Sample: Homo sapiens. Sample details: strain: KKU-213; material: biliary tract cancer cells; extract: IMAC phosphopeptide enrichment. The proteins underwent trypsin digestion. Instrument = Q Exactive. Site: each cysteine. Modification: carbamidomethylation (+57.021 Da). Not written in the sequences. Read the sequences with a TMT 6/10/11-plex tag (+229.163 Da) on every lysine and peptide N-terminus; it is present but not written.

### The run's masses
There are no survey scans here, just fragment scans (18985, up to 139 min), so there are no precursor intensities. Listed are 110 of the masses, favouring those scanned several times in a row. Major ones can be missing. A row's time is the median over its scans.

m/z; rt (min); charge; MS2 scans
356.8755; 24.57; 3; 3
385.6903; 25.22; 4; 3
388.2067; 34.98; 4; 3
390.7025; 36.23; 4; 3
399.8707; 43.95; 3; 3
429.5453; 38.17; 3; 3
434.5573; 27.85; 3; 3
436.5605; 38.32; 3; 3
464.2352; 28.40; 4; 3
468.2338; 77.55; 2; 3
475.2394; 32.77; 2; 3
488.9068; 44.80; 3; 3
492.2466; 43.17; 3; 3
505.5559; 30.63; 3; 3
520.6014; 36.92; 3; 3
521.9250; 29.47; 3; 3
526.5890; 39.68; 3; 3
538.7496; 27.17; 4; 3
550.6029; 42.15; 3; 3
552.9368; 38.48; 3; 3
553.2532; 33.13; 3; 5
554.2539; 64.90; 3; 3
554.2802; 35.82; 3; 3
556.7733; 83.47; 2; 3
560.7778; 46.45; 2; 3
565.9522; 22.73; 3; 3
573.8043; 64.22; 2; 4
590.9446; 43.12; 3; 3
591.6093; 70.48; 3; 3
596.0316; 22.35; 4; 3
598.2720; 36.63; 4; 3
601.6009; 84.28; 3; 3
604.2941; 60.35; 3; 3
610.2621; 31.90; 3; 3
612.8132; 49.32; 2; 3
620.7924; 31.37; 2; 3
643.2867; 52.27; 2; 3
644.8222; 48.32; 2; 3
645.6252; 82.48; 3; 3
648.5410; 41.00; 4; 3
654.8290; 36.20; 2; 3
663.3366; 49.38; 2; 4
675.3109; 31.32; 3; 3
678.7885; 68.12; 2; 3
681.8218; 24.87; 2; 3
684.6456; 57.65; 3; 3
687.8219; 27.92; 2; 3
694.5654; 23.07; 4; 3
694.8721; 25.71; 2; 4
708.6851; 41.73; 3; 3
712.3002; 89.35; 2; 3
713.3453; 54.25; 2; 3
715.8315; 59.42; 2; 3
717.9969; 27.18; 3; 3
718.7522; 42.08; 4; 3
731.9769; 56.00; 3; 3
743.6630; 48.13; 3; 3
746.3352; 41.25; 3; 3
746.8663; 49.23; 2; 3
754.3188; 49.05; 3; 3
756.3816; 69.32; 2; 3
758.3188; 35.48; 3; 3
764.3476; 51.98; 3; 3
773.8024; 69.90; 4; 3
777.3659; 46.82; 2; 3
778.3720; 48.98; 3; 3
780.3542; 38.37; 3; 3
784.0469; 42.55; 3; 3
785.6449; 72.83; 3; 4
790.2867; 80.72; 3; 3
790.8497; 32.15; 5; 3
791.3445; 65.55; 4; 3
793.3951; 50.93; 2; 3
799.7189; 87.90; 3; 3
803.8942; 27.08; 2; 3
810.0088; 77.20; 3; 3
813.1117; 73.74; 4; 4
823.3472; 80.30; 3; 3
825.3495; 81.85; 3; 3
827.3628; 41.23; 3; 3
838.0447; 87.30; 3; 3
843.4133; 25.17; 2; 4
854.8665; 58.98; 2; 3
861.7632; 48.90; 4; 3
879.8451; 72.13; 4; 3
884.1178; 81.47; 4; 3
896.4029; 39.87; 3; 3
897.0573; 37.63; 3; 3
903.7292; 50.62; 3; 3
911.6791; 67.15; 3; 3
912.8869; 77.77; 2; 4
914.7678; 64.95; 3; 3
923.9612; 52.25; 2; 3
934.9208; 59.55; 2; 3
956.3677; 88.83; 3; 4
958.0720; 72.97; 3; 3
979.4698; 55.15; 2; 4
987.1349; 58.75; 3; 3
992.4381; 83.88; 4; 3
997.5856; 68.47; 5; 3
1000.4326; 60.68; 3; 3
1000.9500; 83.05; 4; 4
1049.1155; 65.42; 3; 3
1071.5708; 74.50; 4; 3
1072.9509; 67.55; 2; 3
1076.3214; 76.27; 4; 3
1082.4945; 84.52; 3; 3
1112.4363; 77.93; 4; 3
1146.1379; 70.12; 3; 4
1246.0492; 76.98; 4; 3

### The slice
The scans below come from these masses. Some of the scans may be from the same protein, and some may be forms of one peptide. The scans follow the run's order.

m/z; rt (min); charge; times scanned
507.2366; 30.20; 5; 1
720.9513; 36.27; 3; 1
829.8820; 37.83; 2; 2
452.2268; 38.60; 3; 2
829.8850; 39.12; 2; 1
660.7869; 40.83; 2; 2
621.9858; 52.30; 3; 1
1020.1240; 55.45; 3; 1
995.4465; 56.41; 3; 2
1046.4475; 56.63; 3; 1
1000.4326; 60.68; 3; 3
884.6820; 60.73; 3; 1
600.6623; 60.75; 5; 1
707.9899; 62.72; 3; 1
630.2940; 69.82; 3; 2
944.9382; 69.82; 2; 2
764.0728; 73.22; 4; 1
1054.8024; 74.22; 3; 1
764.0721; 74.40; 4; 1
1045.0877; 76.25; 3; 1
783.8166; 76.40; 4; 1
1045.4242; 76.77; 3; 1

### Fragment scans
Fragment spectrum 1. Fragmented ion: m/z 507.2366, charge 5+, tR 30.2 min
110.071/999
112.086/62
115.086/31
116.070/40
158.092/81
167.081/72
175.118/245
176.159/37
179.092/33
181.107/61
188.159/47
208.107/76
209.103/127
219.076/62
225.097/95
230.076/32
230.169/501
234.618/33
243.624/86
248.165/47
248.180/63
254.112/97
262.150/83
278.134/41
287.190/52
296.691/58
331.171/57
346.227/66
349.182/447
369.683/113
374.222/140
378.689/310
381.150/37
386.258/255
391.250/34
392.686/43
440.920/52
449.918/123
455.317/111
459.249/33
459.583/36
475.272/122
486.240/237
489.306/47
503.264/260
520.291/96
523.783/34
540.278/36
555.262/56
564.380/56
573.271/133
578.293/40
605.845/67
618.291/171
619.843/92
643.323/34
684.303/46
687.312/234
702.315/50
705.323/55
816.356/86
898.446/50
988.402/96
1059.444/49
Best match: GSEDS(+79.97)PPKHAGN(+0.98)NESHSSR (confidence 80%); alternatively GSEDS(+79.97)PPKHAGNN(+0.98)ESHSSR (confidence 5%)
Source protein: Phosphatidylserine synthase 1 (PTDSS1, P48651)
Fragment ions (top candidate):
- 175.118: y1+
- 262.150: y2+
- 349.182: y3+
- 486.240: y4+
- 243.624: y4++
- 573.271: y5+
- 702.315: y6+
- 816.356: y7+
- 988.402: y9+
- 1059.444: y10+
- 287.190: b1+
- 374.222: b2+
- 503.264: b3+
- 618.291: b4+
- 158.092: y1-NH3+
- 331.171: y3-H2O+
- 234.618: y4-H2O++
- 555.262: y5-H2O+
- 278.134: y5-H2O++
- 684.303: y6-H2O+
- 687.312: b5-H3PO4+
- 619.843: b8-H3PO4++
- 346.227: a2+
- 475.272: a3+
- 181.107: internal HA-CO
- 209.103: internal HA
- 225.097: internal SH
- 230.076: internal N(+0.98)N
- 381.150: internal HAGN(+0.98)
- 455.317: internal PK
- 110.071: imm(H)
- 112.086: imm(R-NH3)
- 230.169: whole tag

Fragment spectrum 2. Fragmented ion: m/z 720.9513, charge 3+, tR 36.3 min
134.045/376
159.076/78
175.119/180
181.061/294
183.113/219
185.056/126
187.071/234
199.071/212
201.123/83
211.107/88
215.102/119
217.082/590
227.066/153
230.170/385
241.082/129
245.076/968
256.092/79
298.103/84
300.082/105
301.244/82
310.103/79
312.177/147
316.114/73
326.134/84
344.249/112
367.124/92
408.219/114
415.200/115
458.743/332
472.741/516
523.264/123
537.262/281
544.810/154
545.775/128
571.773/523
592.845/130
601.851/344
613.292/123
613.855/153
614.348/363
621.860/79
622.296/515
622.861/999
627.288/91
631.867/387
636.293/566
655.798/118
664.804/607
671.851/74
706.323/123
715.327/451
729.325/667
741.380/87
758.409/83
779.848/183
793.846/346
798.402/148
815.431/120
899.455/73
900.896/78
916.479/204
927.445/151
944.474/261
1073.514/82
Best match: RGGGSGGGEES(+79.97)EGEEVDED (confidence 99%)
Source protein: Transcriptional regulator protein Pur-beta (PURB, Q96QR8)
Fragment ions:
- 134.045: y1+
- 758.409: b7+
- 815.431: b8+
- 408.219: b8++
- 944.474: b9+
- 472.741: b9++
- 1073.514: b10+
- 537.262: b10++
- 245.076: y2-H2O+
- 741.380: b7-NH3+
- 798.402: b8-NH3+
- 927.445: b9-NH3+
- 571.773: b11-H3PO4++
- 636.293: b12-H3PO4++
- 664.804: b13-H3PO4++
- 729.325: b14-H3PO4++
- 793.846: b15-H3PO4++
- 900.896: b17-H3PO4++
- 916.479: a9+
- 298.103: internal GEE-H2O
- 316.114: internal GEE
- 230.170: whole tag

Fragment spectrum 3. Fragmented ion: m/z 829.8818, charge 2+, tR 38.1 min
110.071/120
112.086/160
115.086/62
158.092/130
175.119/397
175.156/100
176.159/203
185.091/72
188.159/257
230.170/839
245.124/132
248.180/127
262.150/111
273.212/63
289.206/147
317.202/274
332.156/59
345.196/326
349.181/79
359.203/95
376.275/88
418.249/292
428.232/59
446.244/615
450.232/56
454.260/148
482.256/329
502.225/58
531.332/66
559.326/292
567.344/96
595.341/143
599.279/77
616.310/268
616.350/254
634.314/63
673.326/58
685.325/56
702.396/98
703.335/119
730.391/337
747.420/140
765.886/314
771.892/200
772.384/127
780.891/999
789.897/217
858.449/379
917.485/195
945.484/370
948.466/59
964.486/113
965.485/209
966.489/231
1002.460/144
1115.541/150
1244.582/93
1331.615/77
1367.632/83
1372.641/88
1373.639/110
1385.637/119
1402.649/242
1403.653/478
Best match: SELGNQSPS(+79.97)TSSR (confidence 65%); alternatively SELGNQS(+79.97)PSTSSR (confidence 30%)
Too few site-determining ions to place the modification firmly.
Source protein: Torsin-1A-interacting protein 1 (TOR1AIP1, Q5JTV8)
Fragment ions (top candidate):
- 175.119: y1+
- 262.150: y2+
- 349.181: y3+
- 450.232: y4+
- 317.202: b1+
- 446.244: b2+
- 559.326: b3+
- 616.350: b4+
- 730.391: b5+
- 858.449: b6+
- 945.484: b7+
- 158.092: y1-NH3+
- 245.124: y2-NH3+
- 332.156: y3-NH3+
- 616.310: y6-H3PO4+
- 703.335: y7-H3PO4+
- 1002.460: y10-H3PO4+
- 1115.541: y11-H3PO4+
- 1244.582: y12-H3PO4+
- 428.232: b2-H2O+
- 289.206: a1+
- 418.249: a2+
- 531.332: a3+
- 702.396: a5+
- 917.485: a7+
- 780.891: p-H3PO4++
- 185.091: internal SP
- 112.086: imm(R-NH3)
- 230.170: whole tag

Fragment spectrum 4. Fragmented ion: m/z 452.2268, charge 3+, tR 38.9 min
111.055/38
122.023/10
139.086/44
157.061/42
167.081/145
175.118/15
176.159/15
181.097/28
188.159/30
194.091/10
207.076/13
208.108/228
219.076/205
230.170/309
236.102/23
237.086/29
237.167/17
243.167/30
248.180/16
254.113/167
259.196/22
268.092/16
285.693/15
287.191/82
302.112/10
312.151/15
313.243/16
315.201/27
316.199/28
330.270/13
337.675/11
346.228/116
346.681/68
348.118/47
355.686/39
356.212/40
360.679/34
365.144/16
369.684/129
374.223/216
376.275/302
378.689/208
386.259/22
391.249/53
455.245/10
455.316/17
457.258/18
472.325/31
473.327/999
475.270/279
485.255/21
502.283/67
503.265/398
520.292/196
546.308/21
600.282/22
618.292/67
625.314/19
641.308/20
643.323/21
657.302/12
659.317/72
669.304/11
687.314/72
Best match: GSEDS(+79.97)PPK (confidence 99%)
Source protein: Phosphatidylserine synthase 1 (PTDSS1, P48651)
Fragment ions:
- 376.275: y1+
- 473.327: y2+
- 237.167: y2++
- 285.693: y3++
- 287.191: b1+
- 374.223: b2+
- 503.265: b3+
- 618.292: b4+
- 455.316: y2-H2O+
- 360.679: y4-NH3++
- 356.212: b2-H2O+
- 485.255: b3-H2O+
- 600.282: b4-H2O+
- 687.314: b5-H3PO4+
- 259.196: a1+
- 346.228: a2+
- 475.270: a3+
- 230.170: whole tag

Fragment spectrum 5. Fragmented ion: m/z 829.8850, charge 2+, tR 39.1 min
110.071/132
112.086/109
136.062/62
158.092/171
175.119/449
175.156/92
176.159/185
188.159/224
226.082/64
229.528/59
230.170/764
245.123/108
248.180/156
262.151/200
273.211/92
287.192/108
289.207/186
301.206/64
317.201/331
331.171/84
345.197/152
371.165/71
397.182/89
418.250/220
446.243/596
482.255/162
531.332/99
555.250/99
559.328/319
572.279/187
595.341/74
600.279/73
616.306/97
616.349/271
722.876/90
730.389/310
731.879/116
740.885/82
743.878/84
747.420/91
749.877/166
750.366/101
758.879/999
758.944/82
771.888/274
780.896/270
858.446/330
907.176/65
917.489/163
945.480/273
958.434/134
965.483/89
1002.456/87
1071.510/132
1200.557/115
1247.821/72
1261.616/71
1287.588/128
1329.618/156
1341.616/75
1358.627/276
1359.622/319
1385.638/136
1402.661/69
Best match: SELGNQSPSTS(+79.97)SR (confidence 80%); alternatively SELGNQSPS(+79.97)TSSR (confidence 10%); alternatively SELGNQSPST(+79.97)SSR (confidence 5%)
Too few site-determining ions to place the modification firmly.
Source protein: Torsin-1A-interacting protein 1 (TOR1AIP1, Q5JTV8)
Fragment ions (top candidate):
- 175.119: y1+
- 262.151: y2+
- 317.201: b1+
- 446.243: b2+
- 559.328: b3+
- 616.349: b4+
- 730.389: b5+
- 858.446: b6+
- 945.480: b7+
- 158.092: y1-NH3+
- 245.123: y2-NH3+
- 331.171: y3-H3PO4+
- 616.306: y6-H3PO4+
- 1002.456: y10-H3PO4+
- 289.207: a1+
- 418.250: a2+
- 531.332: a3+
- 917.489: a7+
- 780.896: p-H3PO4++
- 112.086: imm(R-NH3)
- 230.170: whole tag

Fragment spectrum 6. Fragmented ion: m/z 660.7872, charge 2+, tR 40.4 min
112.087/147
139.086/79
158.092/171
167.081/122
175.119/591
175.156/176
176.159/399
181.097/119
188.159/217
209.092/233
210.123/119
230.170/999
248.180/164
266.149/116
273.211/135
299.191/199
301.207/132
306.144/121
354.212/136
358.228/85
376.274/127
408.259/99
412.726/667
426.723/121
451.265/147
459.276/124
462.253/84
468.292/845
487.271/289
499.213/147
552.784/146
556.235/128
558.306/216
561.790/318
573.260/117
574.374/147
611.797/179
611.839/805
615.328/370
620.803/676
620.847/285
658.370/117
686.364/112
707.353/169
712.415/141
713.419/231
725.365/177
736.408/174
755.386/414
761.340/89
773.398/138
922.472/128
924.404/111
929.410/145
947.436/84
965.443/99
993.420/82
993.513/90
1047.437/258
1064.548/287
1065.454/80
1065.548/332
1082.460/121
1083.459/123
Best match: no peptide assigned

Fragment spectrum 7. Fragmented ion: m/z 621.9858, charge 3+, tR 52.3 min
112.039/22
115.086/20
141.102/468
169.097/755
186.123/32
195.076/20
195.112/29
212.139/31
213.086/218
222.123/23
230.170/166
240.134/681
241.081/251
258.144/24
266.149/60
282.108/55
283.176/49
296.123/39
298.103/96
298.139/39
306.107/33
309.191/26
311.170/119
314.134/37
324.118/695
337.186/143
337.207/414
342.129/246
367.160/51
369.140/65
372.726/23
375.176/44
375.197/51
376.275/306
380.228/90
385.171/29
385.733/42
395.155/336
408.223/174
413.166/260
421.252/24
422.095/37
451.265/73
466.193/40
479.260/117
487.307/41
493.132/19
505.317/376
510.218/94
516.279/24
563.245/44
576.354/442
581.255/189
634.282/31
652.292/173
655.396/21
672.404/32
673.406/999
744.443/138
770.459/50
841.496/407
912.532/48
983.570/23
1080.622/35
Best match: no peptide assigned

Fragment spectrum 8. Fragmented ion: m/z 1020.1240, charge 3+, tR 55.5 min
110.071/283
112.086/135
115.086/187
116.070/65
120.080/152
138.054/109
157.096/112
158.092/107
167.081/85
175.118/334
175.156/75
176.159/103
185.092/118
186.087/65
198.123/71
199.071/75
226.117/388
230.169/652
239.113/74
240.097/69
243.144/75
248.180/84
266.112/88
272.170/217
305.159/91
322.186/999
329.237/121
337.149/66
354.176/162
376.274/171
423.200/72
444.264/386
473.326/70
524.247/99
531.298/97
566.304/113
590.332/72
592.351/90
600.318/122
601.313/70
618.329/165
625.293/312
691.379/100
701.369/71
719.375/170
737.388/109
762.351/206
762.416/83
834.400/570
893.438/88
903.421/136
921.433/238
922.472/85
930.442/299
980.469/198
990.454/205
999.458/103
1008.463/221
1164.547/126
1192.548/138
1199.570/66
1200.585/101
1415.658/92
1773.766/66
Best match: VDSSTNSSPSPQQSESLS(+79.97)PAHTSDFR picked at isotope +1 (confidence 65%); alternatively VDSSTN(+0.98)S(+79.97)SPSPQQSESLSPAHTSDFR (confidence 30%)
Source protein: B-cell CLL/lymphoma 7 protein family member B (BCL7B, Q9BQE9)
Fragment ions (top candidate):
- 175.118: y1+
- 322.186: y2+
- 524.247: y4+
- 625.293: y5+
- 762.351: y6+
- 930.442: y8+
- 329.237: b1+
- 444.264: b2+
- 531.298: b3+
- 618.329: b4+
- 719.375: b5+
- 158.092: y1-NH3+
- 305.159: y2-NH3+
- 999.458: y9-H3PO4+
- 1199.570: y11-H3PO4+
- 1415.658: y13-H3PO4+
- 600.318: b4-H2O+
- 701.369: b5-H2O+
- 903.421: b7-NH3+
- 990.454: b8-NH3+
- 590.332: a4+
- 691.379: a5+
- 157.096: internal SP-CO
- 167.081: internal SP-H2O
- 185.092: internal SP
- 198.123: internal PQ-CO
- 226.117: internal PQ
- 239.113: internal HT
- 354.176: internal PQQ
- 110.071: imm(H)
- 112.086: imm(R-NH3)
- 120.080: imm(F)
- 230.169: whole tag

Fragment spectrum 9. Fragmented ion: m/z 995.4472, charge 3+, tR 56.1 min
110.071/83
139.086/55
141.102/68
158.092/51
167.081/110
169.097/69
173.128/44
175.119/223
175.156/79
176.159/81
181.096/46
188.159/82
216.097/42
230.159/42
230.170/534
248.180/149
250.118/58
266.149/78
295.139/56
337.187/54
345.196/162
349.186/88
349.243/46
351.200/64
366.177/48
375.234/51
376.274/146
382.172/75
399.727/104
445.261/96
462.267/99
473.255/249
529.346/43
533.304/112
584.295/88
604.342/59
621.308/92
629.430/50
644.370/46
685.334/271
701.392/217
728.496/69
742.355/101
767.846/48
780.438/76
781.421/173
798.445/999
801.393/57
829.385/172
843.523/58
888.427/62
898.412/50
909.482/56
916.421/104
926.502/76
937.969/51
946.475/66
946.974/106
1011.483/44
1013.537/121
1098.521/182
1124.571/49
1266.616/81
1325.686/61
Best match: DQPDGSSLS(+79.97)PAQS(+79.97)PSQSQPPAASSLR (confidence 95%)
Source protein: Myosin phosphatase Rho-interacting protein (MPRIP, Q6WCQ1)
Fragment ions:
- 175.119: y1+
- 375.234: y3+
- 462.267: y4+
- 533.304: y5+
- 604.342: y6+
- 701.392: y7+
- 351.200: y7++
- 798.445: y8+
- 399.727: y8++
- 926.502: y9+
- 1013.537: y10+
- 1325.686: y13+
- 345.196: b1+
- 473.255: b2+
- 685.334: b4+
- 742.355: b5+
- 829.385: b6+
- 916.421: b7+
- 158.092: y1-NH3+
- 780.438: y8-H2O+
- 781.421: y8-NH3+
- 909.482: y9-NH3+
- 1124.571: y11-NH3+
- 898.412: b7-H2O+
- 1011.483: b8-H2O+
- 1098.521: b9-H3PO4+
- 1266.616: b11-H3PO4+
- 445.261: a2+
- 801.393: a6+
- 888.427: a7+
- 141.102: internal PA-CO
- 169.097: internal PA
- 216.097: internal SQ
- 266.149: internal PPA
- 337.187: internal PPAA
- 230.170: whole tag

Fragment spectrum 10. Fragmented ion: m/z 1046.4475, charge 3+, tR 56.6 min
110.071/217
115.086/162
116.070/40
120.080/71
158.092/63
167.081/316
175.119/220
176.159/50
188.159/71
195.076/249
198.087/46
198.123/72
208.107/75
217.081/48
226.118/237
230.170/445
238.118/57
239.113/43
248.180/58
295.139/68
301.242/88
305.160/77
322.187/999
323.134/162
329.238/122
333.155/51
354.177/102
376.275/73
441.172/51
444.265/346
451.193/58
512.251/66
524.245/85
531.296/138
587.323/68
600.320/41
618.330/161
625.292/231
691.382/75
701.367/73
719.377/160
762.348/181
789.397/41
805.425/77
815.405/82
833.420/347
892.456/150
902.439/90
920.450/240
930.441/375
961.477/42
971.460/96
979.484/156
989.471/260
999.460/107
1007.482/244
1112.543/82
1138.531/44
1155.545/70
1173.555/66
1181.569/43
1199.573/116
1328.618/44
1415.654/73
Best match: VDSSTNSSPS(+79.97)PQQSESLS(+79.97)PAHTSDFR (confidence 90%)
Source protein: B-cell CLL/lymphoma 7 protein family member B (BCL7B, Q9BQE9)
Fragment ions:
- 175.119: y1+
- 322.187: y2+
- 524.245: y4+
- 625.292: y5+
- 762.348: y6+
- 930.441: y8+
- 329.238: b1+
- 444.265: b2+
- 531.296: b3+
- 618.330: b4+
- 719.377: b5+
- 833.420: b6+
- 920.450: b7+
- 1007.482: b8+
- 158.092: y1-NH3+
- 305.160: y2-NH3+
- 999.460: y9-H3PO4+
- 1112.543: y10-H3PO4+
- 1199.573: y11-H3PO4+
- 1328.618: y12-H3PO4+
- 1415.654: y13-H3PO4+
- 600.320: b4-H2O+
- 701.367: b5-H2O+
- 815.405: b6-H2O+
- 902.439: b7-H2O+
- 989.471: b8-H2O+
- 1173.555: b10-H3PO4+
- 301.242: a1+
- 691.382: a5+
- 805.425: a6+
- 892.456: a7+
- 979.484: a8+
- 198.123: internal PQ-CO
- 217.081: internal SE
- 226.118: internal PQ
- 239.113: internal HT
- 354.177: internal PQQ
- 441.172: internal HTSD
- 110.071: imm(H)
- 120.080: imm(F)
- 230.170: whole tag

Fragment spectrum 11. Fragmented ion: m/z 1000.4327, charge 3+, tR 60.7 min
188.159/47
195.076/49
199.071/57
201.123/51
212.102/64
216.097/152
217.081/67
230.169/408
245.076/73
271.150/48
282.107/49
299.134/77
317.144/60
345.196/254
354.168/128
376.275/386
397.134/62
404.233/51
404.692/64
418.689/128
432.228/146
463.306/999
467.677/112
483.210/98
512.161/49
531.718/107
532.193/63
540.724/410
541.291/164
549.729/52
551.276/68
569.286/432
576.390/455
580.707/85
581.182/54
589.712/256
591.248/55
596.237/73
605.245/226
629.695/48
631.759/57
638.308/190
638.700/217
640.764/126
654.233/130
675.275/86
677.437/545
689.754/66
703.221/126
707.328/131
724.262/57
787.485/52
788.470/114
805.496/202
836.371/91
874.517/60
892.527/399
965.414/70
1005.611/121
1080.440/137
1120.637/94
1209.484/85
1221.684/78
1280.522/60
Best match: DSHS(+79.97)S(+79.97)EEDEASSQTDLSQTISK (confidence 99%)
Source protein: Torsin-1A-interacting protein 1 (TOR1AIP1, Q5JTV8)
Fragment ions:
- 376.275: y1+
- 463.306: y2+
- 576.390: y3+
- 677.437: y4+
- 805.496: y5+
- 892.527: y6+
- 1005.611: y7+
- 1120.637: y8+
- 1221.684: y9+
- 345.196: b1+
- 432.228: b2+
- 569.286: b3+
- 581.182: b7++
- 638.700: b8++
- 703.221: b9++
- 787.485: y5-H2O+
- 788.470: y5-NH3+
- 874.517: y6-H2O+
- 551.276: b3-H2O+
- 638.308: b4-H3PO4+
- 467.677: b6-H3PO4++
- 589.712: b8-H3PO4++
- 629.695: b8-H2O++
- 654.233: b9-H3PO4++
- 689.754: b10-H3PO4++
- 404.233: a2+
- 541.291: a3+
- 199.071: internal TD-H2O
- 201.123: internal LS
- 216.097: internal SQ
- 217.081: internal TD
- 245.076: internal ED
- 299.134: internal SQT-H2O
- 317.144: internal SQT
- 230.169: whole tag

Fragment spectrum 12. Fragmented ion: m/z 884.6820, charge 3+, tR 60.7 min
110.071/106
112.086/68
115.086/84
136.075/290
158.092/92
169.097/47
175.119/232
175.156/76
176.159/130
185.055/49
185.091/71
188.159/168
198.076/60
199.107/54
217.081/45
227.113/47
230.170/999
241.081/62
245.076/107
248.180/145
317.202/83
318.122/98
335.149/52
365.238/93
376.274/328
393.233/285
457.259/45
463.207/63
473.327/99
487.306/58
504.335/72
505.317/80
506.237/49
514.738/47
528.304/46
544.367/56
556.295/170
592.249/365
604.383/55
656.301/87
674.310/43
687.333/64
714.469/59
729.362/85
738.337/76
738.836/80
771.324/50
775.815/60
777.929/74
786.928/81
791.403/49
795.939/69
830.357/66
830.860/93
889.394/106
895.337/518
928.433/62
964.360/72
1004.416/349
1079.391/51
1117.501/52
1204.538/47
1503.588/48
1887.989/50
Best match: YYMSDDISRDS(+79.97)DGMDEQCR (confidence 98%)
Source protein: Transcriptional regulator ATRX (ATRX, P46100)
Fragment ions:
- 175.119: y1+
- 335.149: y2+
- 463.207: y3+
- 592.249: y4+
- 895.337: y7+
- 393.233: b1+
- 556.295: b2+
- 687.333: b3+
- 889.394: b5+
- 1004.416: b6+
- 1117.501: b7+
- 1204.538: b8+
- 738.337: b10++
- 158.092: y1-NH3+
- 318.122: y2-NH3+
- 1079.391: y9-H3PO4+
- 775.815: y13-H3PO4++
- 830.357: b12-H3PO4++
- 365.238: a1+
- 528.304: a2+
- 217.081: internal DE-CO
- 245.076: internal DE
- 112.086: imm(R-NH3)
- 136.075: imm(Y)
- 230.170: whole tag
- 738.836: b10++ isotope
- 830.860: b12-H3PO4++ isotope

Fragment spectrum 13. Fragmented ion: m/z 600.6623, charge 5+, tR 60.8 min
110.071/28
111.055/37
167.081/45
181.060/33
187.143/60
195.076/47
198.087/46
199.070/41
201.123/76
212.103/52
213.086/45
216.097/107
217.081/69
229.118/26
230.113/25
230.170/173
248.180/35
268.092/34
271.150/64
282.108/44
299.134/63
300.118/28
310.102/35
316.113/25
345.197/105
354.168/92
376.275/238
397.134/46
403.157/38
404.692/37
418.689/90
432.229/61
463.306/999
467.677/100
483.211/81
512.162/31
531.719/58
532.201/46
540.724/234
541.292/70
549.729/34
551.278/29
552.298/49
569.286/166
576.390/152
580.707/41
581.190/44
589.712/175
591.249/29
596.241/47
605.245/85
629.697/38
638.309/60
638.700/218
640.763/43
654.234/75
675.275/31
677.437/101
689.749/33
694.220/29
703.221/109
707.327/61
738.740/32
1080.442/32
Same neutral mass as scan 11, at another charge and at about the same time. Shared peaks include scan 11's b3+, b7++, b8++, b9++, y1+, y2+, y3+ and y4+.
Best match: DSHS(+79.97)S(+79.97)EEDEASSQTDLSQTISK (confidence 99%)
Source protein: Torsin-1A-interacting protein 1 (TOR1AIP1, Q5JTV8)
Fragment ions:
- 376.275: y1+
- 463.306: y2+
- 576.390: y3+
- 677.437: y4+
- 345.197: b1+
- 432.229: b2+
- 569.286: b3+
- 581.190: b7++
- 638.700: b8++
- 703.221: b9++
- 738.740: b10++
- 551.278: b3-H2O+
- 638.309: b4-H3PO4+
- 403.157: b5-H3PO4++
- 467.677: b6-H3PO4++
- 532.201: b7-H3PO4++
- 589.712: b8-H3PO4++
- 629.697: b8-H2O++
- 654.234: b9-H3PO4++
- 694.220: b9-H2O++
- 689.749: b10-H3PO4++
- 541.292: a3+
- 198.087: internal SQ-H2O
- 199.070: internal TD-H2O
- 201.123: internal LS
- 212.103: internal QT-H2O
- 216.097: internal SQ
- 217.081: internal TD
- 229.118: internal DL
- 230.113: internal QT
- 316.113: internal DEA
- 110.071: imm(H)
- 230.170: whole tag

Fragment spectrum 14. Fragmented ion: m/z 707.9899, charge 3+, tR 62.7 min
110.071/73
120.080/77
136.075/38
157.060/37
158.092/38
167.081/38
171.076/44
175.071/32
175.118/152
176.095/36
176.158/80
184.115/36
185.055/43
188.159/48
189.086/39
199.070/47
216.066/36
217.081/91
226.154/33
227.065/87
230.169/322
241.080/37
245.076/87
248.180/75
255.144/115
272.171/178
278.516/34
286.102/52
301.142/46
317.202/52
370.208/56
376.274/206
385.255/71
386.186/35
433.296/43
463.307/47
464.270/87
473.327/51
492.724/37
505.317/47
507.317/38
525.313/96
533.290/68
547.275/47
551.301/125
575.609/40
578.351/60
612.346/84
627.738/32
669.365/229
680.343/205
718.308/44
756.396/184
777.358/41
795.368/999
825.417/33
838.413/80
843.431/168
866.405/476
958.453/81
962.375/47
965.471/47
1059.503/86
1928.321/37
Best match: SFSEDAVTDSSGSGT(+79.97)LPR (confidence 80%); alternatively SFSEDAVTDSSGS(+79.97)GTLPR (confidence 20%)
Too few site-determining ions to place the modification firmly.
Source protein: Inverted formin-2 (INF2, Q27J81)
Fragment ions (top candidate):
- 175.118: y1+
- 272.171: y2+
- 385.255: y3+
- 317.202: b1+
- 464.270: b2+
- 551.301: b3+
- 680.343: b4+
- 795.368: b5+
- 866.405: b6+
- 965.471: b7+
- 158.092: y1-NH3+
- 255.144: y2-NH3+
- 525.313: y5-H3PO4+
- 612.346: y6-H3PO4+
- 669.365: y7-H3PO4+
- 756.396: y8-H3PO4+
- 843.431: y9-H3PO4+
- 958.453: y10-H3PO4+
- 1059.503: y11-H3PO4+
- 533.290: b3-H2O+
- 777.358: b5-H2O+
- 838.413: a6+
- 157.060: internal SS-H2O
- 175.071: internal SS
- 189.086: internal SE-CO
- 199.070: internal SE-H2O
- 217.081: internal SE
- 227.065: internal ED-H2O
- 245.076: internal ED
- 120.080: imm(F)
- 230.169: whole tag

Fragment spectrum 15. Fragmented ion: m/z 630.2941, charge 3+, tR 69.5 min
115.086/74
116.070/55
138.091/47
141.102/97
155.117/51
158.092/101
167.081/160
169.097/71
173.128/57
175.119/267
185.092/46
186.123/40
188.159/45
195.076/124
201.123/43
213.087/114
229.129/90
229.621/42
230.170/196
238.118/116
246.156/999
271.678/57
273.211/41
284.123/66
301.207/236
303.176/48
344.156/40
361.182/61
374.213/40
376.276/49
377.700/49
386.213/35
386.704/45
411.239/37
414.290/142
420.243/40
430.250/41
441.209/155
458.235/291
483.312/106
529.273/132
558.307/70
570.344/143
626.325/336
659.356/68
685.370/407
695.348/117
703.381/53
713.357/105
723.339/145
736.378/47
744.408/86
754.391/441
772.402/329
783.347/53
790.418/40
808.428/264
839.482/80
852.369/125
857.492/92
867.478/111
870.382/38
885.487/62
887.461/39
Best match: ALS(+79.97)SDSILS(+79.97)PAPDAR (confidence 60%); alternatively ALSS(+79.97)DSILS(+79.97)PAPDAR (confidence 35%)
Too few site-determining ions to place the modification firmly.
Source protein: Mitotic interactor and substrate of PLK1 (MISP, Q8IVT2)
Fragment ions (top candidate):
- 175.119: y1+
- 246.156: y2+
- 361.182: y3+
- 458.235: y4+
- 229.621: y4++
- 529.273: y5+
- 626.325: y6+
- 301.207: b1+
- 414.290: b2+
- 783.347: b5+
- 870.382: b6+
- 158.092: y1-NH3+
- 229.129: y2-NH3+
- 344.156: y3-NH3+
- 441.209: y4-NH3+
- 695.348: y7-H3PO4+
- 808.428: y8-H3PO4+
- 483.312: b3-H3PO4+
- 570.344: b4-H3PO4+
- 685.370: b5-H3PO4+
- 772.402: b6-H3PO4+
- 852.369: b6-H2O+
- 885.487: b7-H3PO4+
- 273.211: a1+
- 141.102: internal PA-CO
- 169.097: internal PA
- 173.128: internal SI-CO
- 185.092: internal PD-CO
- 201.123: internal SI
- 213.087: internal PD
- 284.123: internal APD
- 230.170: whole tag

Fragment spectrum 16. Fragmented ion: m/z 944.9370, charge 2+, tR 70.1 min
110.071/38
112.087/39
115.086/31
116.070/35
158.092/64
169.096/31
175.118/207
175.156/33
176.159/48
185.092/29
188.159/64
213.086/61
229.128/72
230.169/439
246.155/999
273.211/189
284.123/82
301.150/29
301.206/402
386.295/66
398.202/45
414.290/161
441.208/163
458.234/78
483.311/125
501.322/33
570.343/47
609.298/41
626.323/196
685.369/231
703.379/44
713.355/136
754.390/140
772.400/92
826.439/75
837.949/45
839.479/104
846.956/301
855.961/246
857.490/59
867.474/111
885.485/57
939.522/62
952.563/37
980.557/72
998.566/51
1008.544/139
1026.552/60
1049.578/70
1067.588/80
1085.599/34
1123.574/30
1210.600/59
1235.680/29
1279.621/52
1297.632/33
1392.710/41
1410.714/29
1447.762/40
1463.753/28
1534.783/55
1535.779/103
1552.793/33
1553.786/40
Best match: ALS(+79.97)SDS(+79.97)ILSPAPDAR (confidence 50%); alternatively ALS(+79.97)SDSILS(+79.97)PAPDAR (confidence 25%); alternatively ALSS(+79.97)DS(+79.97)ILSPAPDAR (confidence 15%); alternatively ALSS(+79.97)DSILS(+79.97)PAPDAR (confidence 5%)
Too few site-determining ions to place the modification firmly.
Source protein: Mitotic interactor and substrate of PLK1 (MISP, Q8IVT2)
Fragment ions (top candidate):
- 175.118: y1+
- 246.155: y2+
- 458.234: y4+
- 626.323: y6+
- 713.355: y7+
- 826.439: y8+
- 939.522: y9+
- 301.206: b1+
- 414.290: b2+
- 158.092: y1-NH3+
- 229.128: y2-NH3+
- 441.208: y4-NH3+
- 609.298: y6-NH3+
- 1008.544: y10-H3PO4+
- 1123.574: y11-H3PO4+
- 1210.600: y12-H3PO4+
- 483.311: b3-H3PO4+
- 570.343: b4-H3PO4+
- 685.369: b5-H3PO4+
- 273.211: a1+
- 386.295: a2+
- 169.096: internal PA
- 185.092: internal SP
- 213.086: internal PD
- 284.123: internal APD
- 112.087: imm(R-NH3)
- 230.169: whole tag

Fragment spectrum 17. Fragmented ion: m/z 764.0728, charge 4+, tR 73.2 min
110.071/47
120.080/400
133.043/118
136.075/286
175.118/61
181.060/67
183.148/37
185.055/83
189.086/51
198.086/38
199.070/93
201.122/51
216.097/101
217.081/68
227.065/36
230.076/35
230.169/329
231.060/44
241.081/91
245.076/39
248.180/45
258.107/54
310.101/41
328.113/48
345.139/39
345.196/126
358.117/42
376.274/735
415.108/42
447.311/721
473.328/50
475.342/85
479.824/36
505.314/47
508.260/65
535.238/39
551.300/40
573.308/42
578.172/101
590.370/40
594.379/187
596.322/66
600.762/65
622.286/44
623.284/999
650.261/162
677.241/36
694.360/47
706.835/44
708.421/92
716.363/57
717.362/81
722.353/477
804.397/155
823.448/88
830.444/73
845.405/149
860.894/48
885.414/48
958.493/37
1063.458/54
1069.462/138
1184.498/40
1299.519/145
Best match: DYDVYS(+79.97)DN(+0.98)DICSQESEDNFAK (confidence 90%)
Source protein: Zinc finger CCCH domain-containing protein 8 (ZC3H8, Q8N5P1)
Fragment ions:
- 376.274: y1+
- 447.311: y2+
- 594.379: y3+
- 708.421: y4+
- 823.448: y5+
- 345.196: b1+
- 508.260: b2+
- 623.284: b3+
- 722.353: b4+
- 885.414: b5+
- 1069.462: b7-H3PO4+
- 1184.498: b8-H3PO4+
- 1299.519: b9-H3PO4+
- 694.360: a4+
- 189.086: internal ES-CO
- 198.086: internal SQ-H2O
- 199.070: internal ES-H2O
- 216.097: internal SQ
- 217.081: internal ES
- 227.065: internal ED-H2O
- 230.076: internal DN
- 231.060: internal DN(+0.98)
- 245.076: internal ED
- 258.107: internal QE
- 345.139: internal SQE
- 120.080: imm(F)
- 133.043: imm(C(cam))
- 136.075: imm(Y)
- 230.169: whole tag

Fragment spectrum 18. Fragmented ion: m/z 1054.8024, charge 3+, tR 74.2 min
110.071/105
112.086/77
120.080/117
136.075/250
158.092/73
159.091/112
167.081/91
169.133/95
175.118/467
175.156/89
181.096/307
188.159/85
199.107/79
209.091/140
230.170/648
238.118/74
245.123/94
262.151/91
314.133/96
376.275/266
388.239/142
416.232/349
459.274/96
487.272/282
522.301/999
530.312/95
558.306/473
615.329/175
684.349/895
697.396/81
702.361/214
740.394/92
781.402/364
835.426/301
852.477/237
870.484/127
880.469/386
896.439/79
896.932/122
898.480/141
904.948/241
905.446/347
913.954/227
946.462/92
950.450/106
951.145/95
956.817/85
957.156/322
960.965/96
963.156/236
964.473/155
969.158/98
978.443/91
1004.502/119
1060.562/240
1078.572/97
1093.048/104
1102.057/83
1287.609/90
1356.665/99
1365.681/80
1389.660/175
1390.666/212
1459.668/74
Best match: GEAAGS(+79.97)PVPT(+79.97)PPRS(+79.97)PAQEEPTDFLSR (confidence 40%); alternatively another sequence or form (confidence 60%)
Source protein: Bcl-2-like protein 12 (BCL2L12, Q9HB09), if the peptide is right
Fragment ions:
- 175.118: y1+
- 262.151: y2+
- 522.301: y4+
- 835.426: y7+
- 964.473: y8+
- 1389.660: y12+
- 416.232: b2+
- 487.272: b3+
- 558.306: b4+
- 615.329: b5+
- 978.443: b8+
- 158.092: y1-NH3+
- 245.123: y2-NH3+
- 946.462: y8-H2O+
- 904.948: y16-H3PO4++
- 684.349: b6-H3PO4+
- 781.402: b7-H3PO4+
- 880.469: b8-H3PO4+
- 388.239: a2+
- 459.274: a3+
- 530.312: a4+
- 950.450: a8+
- 181.096: internal PT-H2O
- 199.107: internal PT
- 314.133: internal PTD
- 112.086: imm(R-NH3)
- 120.080: imm(F)
- 230.170: whole tag
- 905.446: y16-H3PO4++ isotope
- 1390.666: y12+ isotope

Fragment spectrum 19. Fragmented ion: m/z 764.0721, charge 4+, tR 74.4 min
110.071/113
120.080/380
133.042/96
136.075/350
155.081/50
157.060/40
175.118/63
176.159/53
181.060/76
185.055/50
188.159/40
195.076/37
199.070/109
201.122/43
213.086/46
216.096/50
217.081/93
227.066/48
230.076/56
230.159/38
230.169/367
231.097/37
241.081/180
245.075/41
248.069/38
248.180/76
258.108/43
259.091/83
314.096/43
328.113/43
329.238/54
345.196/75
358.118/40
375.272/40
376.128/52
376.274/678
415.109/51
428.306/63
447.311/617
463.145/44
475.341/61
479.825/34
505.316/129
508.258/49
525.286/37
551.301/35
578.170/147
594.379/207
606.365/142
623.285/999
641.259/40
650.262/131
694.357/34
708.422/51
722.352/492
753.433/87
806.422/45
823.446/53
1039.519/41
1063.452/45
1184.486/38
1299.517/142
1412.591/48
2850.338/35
Best match: DYDVYSDNDICS(+79.97)QESEDNFAK picked at isotope +1 (confidence 50%); alternatively DYDVYS(+79.97)DNDICSQESEDNFAK picked at isotope +1 (confidence 15%); alternatively DYDVY(+79.97)SDNDICSQESEDNFAK picked at isotope +1 (confidence 15%); alternatively DYDVY(+79.97)SDN(+0.98)DICSQESEDNFAK (confidence 10%)
Source protein: Zinc finger CCCH domain-containing protein 8 (ZC3H8, Q8N5P1)
Fragment ions (top candidate):
- 376.274: y1+
- 447.311: y2+
- 594.379: y3+
- 708.422: y4+
- 823.446: y5+
- 1039.519: y7+
- 345.196: b1+
- 508.258: b2+
- 623.285: b3+
- 722.352: b4+
- 806.422: y5-NH3+
- 1184.486: b8-NH3+
- 1299.517: b9-NH3+
- 1412.591: b10-NH3+
- 694.357: a4+
- 199.070: internal ES-H2O
- 217.081: internal ES
- 227.066: internal ED-H2O
- 230.076: internal DN
- 245.075: internal ED
- 258.108: internal QE
- 120.080: imm(F)
- 133.042: imm(C(cam))
- 136.075: imm(Y)
- 230.169: whole tag

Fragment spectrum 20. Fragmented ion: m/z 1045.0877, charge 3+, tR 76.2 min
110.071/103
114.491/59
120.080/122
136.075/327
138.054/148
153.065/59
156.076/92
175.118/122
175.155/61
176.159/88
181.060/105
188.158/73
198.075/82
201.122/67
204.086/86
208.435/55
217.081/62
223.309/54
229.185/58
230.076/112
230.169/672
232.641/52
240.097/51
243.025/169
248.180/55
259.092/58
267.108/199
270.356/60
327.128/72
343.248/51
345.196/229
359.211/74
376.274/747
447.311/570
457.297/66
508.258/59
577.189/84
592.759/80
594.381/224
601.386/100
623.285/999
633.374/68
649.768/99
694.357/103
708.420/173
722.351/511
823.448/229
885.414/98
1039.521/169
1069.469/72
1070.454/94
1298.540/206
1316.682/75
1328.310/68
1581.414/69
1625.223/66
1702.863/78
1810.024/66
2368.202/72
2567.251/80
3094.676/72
Best match: DYDVYS(+79.97)DNDICS(+79.97)QESEDNFAK picked at isotope +1 (confidence 95%)
Source protein: Zinc finger CCCH domain-containing protein 8 (ZC3H8, Q8N5P1)
Fragment ions:
- 376.274: y1+
- 447.311: y2+
- 594.381: y3+
- 708.420: y4+
- 823.448: y5+
- 1039.521: y7+
- 345.196: b1+
- 508.258: b2+
- 623.285: b3+
- 722.351: b4+
- 885.414: b5+
- 1069.469: b7-H3PO4+
- 1298.540: b9-H3PO4+
- 694.357: a4+
- 217.081: internal ES
- 230.076: internal DN
- 120.080: imm(F)
- 136.075: imm(Y)
- 230.169: whole tag

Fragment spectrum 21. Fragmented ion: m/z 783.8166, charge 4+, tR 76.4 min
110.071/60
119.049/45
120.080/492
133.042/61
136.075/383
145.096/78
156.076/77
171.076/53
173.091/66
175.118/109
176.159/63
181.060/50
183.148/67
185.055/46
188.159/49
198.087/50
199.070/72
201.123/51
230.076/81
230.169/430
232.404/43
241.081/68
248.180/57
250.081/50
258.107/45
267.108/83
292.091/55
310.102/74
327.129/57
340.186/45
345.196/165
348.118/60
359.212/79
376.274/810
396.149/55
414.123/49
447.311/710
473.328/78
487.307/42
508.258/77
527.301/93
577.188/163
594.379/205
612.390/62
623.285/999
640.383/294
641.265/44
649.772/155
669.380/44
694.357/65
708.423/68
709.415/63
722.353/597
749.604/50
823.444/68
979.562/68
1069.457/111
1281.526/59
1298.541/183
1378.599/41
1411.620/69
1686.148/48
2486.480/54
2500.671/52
Against scan 17, this peptide measures about 78.98 Da heavier. Recurring here: scan 17's b2+, b3+, b4+, y1+, y2+, y3+, y4+ and y5+.
Best match: DYDVYS(+79.97)DNDICS(+79.97)QESEDNFAK (confidence 55%); alternatively DYDVYS(+79.97)DNDICSQES(+79.97)EDNFAK (confidence 45%)
Too few site-determining ions to place the modification firmly.
Source protein: Zinc finger CCCH domain-containing protein 8 (ZC3H8, Q8N5P1)
Fragment ions (top candidate):
- 376.274: y1+
- 447.311: y2+
- 594.379: y3+
- 708.423: y4+
- 823.444: y5+
- 345.196: b1+
- 508.258: b2+
- 623.285: b3+
- 722.353: b4+
- 1069.457: b7-H3PO4+
- 1298.541: b9-H3PO4+
- 1411.620: b10-H3PO4+
- 694.357: a4+
- 230.076: internal DN
- 258.107: internal QE
- 120.080: imm(F)
- 133.042: imm(C(cam))
- 136.075: imm(Y)
- 230.169: whole tag

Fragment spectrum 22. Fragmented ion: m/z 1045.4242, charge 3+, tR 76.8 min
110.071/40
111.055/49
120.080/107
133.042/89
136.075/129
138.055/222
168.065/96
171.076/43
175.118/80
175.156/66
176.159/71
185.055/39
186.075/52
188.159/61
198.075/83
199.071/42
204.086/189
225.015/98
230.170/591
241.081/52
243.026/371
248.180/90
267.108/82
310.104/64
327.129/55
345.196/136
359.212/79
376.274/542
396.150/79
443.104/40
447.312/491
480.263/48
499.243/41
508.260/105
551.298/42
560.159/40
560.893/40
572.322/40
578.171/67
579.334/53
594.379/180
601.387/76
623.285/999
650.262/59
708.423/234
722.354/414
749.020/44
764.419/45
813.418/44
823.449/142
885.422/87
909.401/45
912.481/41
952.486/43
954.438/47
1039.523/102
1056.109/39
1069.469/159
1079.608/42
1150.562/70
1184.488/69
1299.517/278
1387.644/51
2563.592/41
Best match: DYDVYS(+79.97)DN(+0.98)DICS(+79.97)QESEDNFAK picked at isotope +1 (confidence 90%)
Source protein: Zinc finger CCCH domain-containing protein 8 (ZC3H8, Q8N5P1)
Fragment ions:
- 376.274: y1+
- 447.312: y2+
- 594.379: y3+
- 708.423: y4+
- 823.449: y5+
- 952.486: y6+
- 1039.523: y7+
- 345.196: b1+
- 508.260: b2+
- 623.285: b3+
- 722.354: b4+
- 885.422: b5+
- 1150.562: y8-H2O+
- 954.438: b6-H3PO4+
- 1069.469: b7-H3PO4+
- 1184.488: b8-H3PO4+
- 1299.517: b9-H3PO4+
- 480.263: a2+
- 120.080: imm(F)
- 133.042: imm(C(cam))
- 136.075: imm(Y)
- 230.170: whole tag

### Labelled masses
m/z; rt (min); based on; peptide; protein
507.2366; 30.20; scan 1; GSEDS(+79.97)PPKHAGN(+0.98)NESHSSR (uncertain); PTDSS1
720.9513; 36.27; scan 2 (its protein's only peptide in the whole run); RGGGSGGGEES(+79.97)EGEEVDED; PURB (rests on one peptide)
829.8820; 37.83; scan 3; SELGNQSPS(+79.97)TSSR (site uncertain); TOR1AIP1
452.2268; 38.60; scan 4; GSEDS(+79.97)PPK; PTDSS1
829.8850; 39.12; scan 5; SELGNQSPSTS(+79.97)SR (site uncertain); TOR1AIP1
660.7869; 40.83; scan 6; not assigned; -
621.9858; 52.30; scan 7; not assigned; -
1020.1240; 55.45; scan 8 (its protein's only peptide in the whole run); VDSSTNSSPSPQQSESLS(+79.97)PAHTSDFR picked at isotope +1 (modification uncertain); BCL7B (rests on one peptide)
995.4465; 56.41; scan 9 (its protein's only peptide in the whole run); DQPDGSSLS(+79.97)PAQS(+79.97)PSQSQPPAASSLR; MPRIP (rests on one peptide)
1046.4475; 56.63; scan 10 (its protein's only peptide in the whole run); VDSSTNSSPS(+79.97)PQQSESLS(+79.97)PAHTSDFR; BCL7B (rests on one peptide)
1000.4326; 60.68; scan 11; DSHS(+79.97)S(+79.97)EEDEASSQTDLSQTISK; TOR1AIP1
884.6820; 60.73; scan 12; YYMSDDISRDS(+79.97)DGMDEQCR; ATRX
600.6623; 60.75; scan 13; DSHS(+79.97)S(+79.97)EEDEASSQTDLSQTISK; TOR1AIP1
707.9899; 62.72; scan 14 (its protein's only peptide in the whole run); SFSEDAVTDSSGSGT(+79.97)LPR (site uncertain); INF2 (rests on one peptide)
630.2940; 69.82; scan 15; ALS(+79.97)SDSILS(+79.97)PAPDAR (site uncertain); MISP
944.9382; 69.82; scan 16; ALS(+79.97)SDS(+79.97)ILSPAPDAR (site uncertain); MISP
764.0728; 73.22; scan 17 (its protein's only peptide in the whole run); DYDVYS(+79.97)DN(+0.98)DICSQESEDNFAK; ZC3H8 (rests on one peptide)
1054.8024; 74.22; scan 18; GEAAGS(+79.97)PVPT(+79.97)PPRS(+79.97)PAQEEPTDFLSR (only a guess); BCL2L12, if the peptide is right
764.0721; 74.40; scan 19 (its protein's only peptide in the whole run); DYDVYSDNDICS(+79.97)QESEDNFAK picked at isotope +1 (modification uncertain); ZC3H8 (rests on one peptide)
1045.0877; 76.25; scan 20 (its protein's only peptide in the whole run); DYDVYS(+79.97)DNDICS(+79.97)QESEDNFAK picked at isotope +1; ZC3H8 (rests on one peptide)
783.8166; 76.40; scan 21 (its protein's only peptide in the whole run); DYDVYS(+79.97)DNDICS(+79.97)QESEDNFAK (site uncertain); ZC3H8 (rests on one peptide)
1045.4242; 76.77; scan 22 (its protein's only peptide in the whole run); DYDVYS(+79.97)DN(+0.98)DICS(+79.97)QESEDNFAK picked at isotope +1; ZC3H8 (rests on one peptide)

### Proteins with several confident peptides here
- Scans 1 and 4: 2 peptides of Phosphatidylserine synthase 1 (PTDSS1, P48651). These scans cover residues 438-456 of its 473 residues.
- Scans 3, 5, 11 and 13: 2 peptides of Torsin-1A-interacting protein 1 (TOR1AIP1, Q5JTV8). These scans cover residues 153-174 and 309-321 of its 583 residues.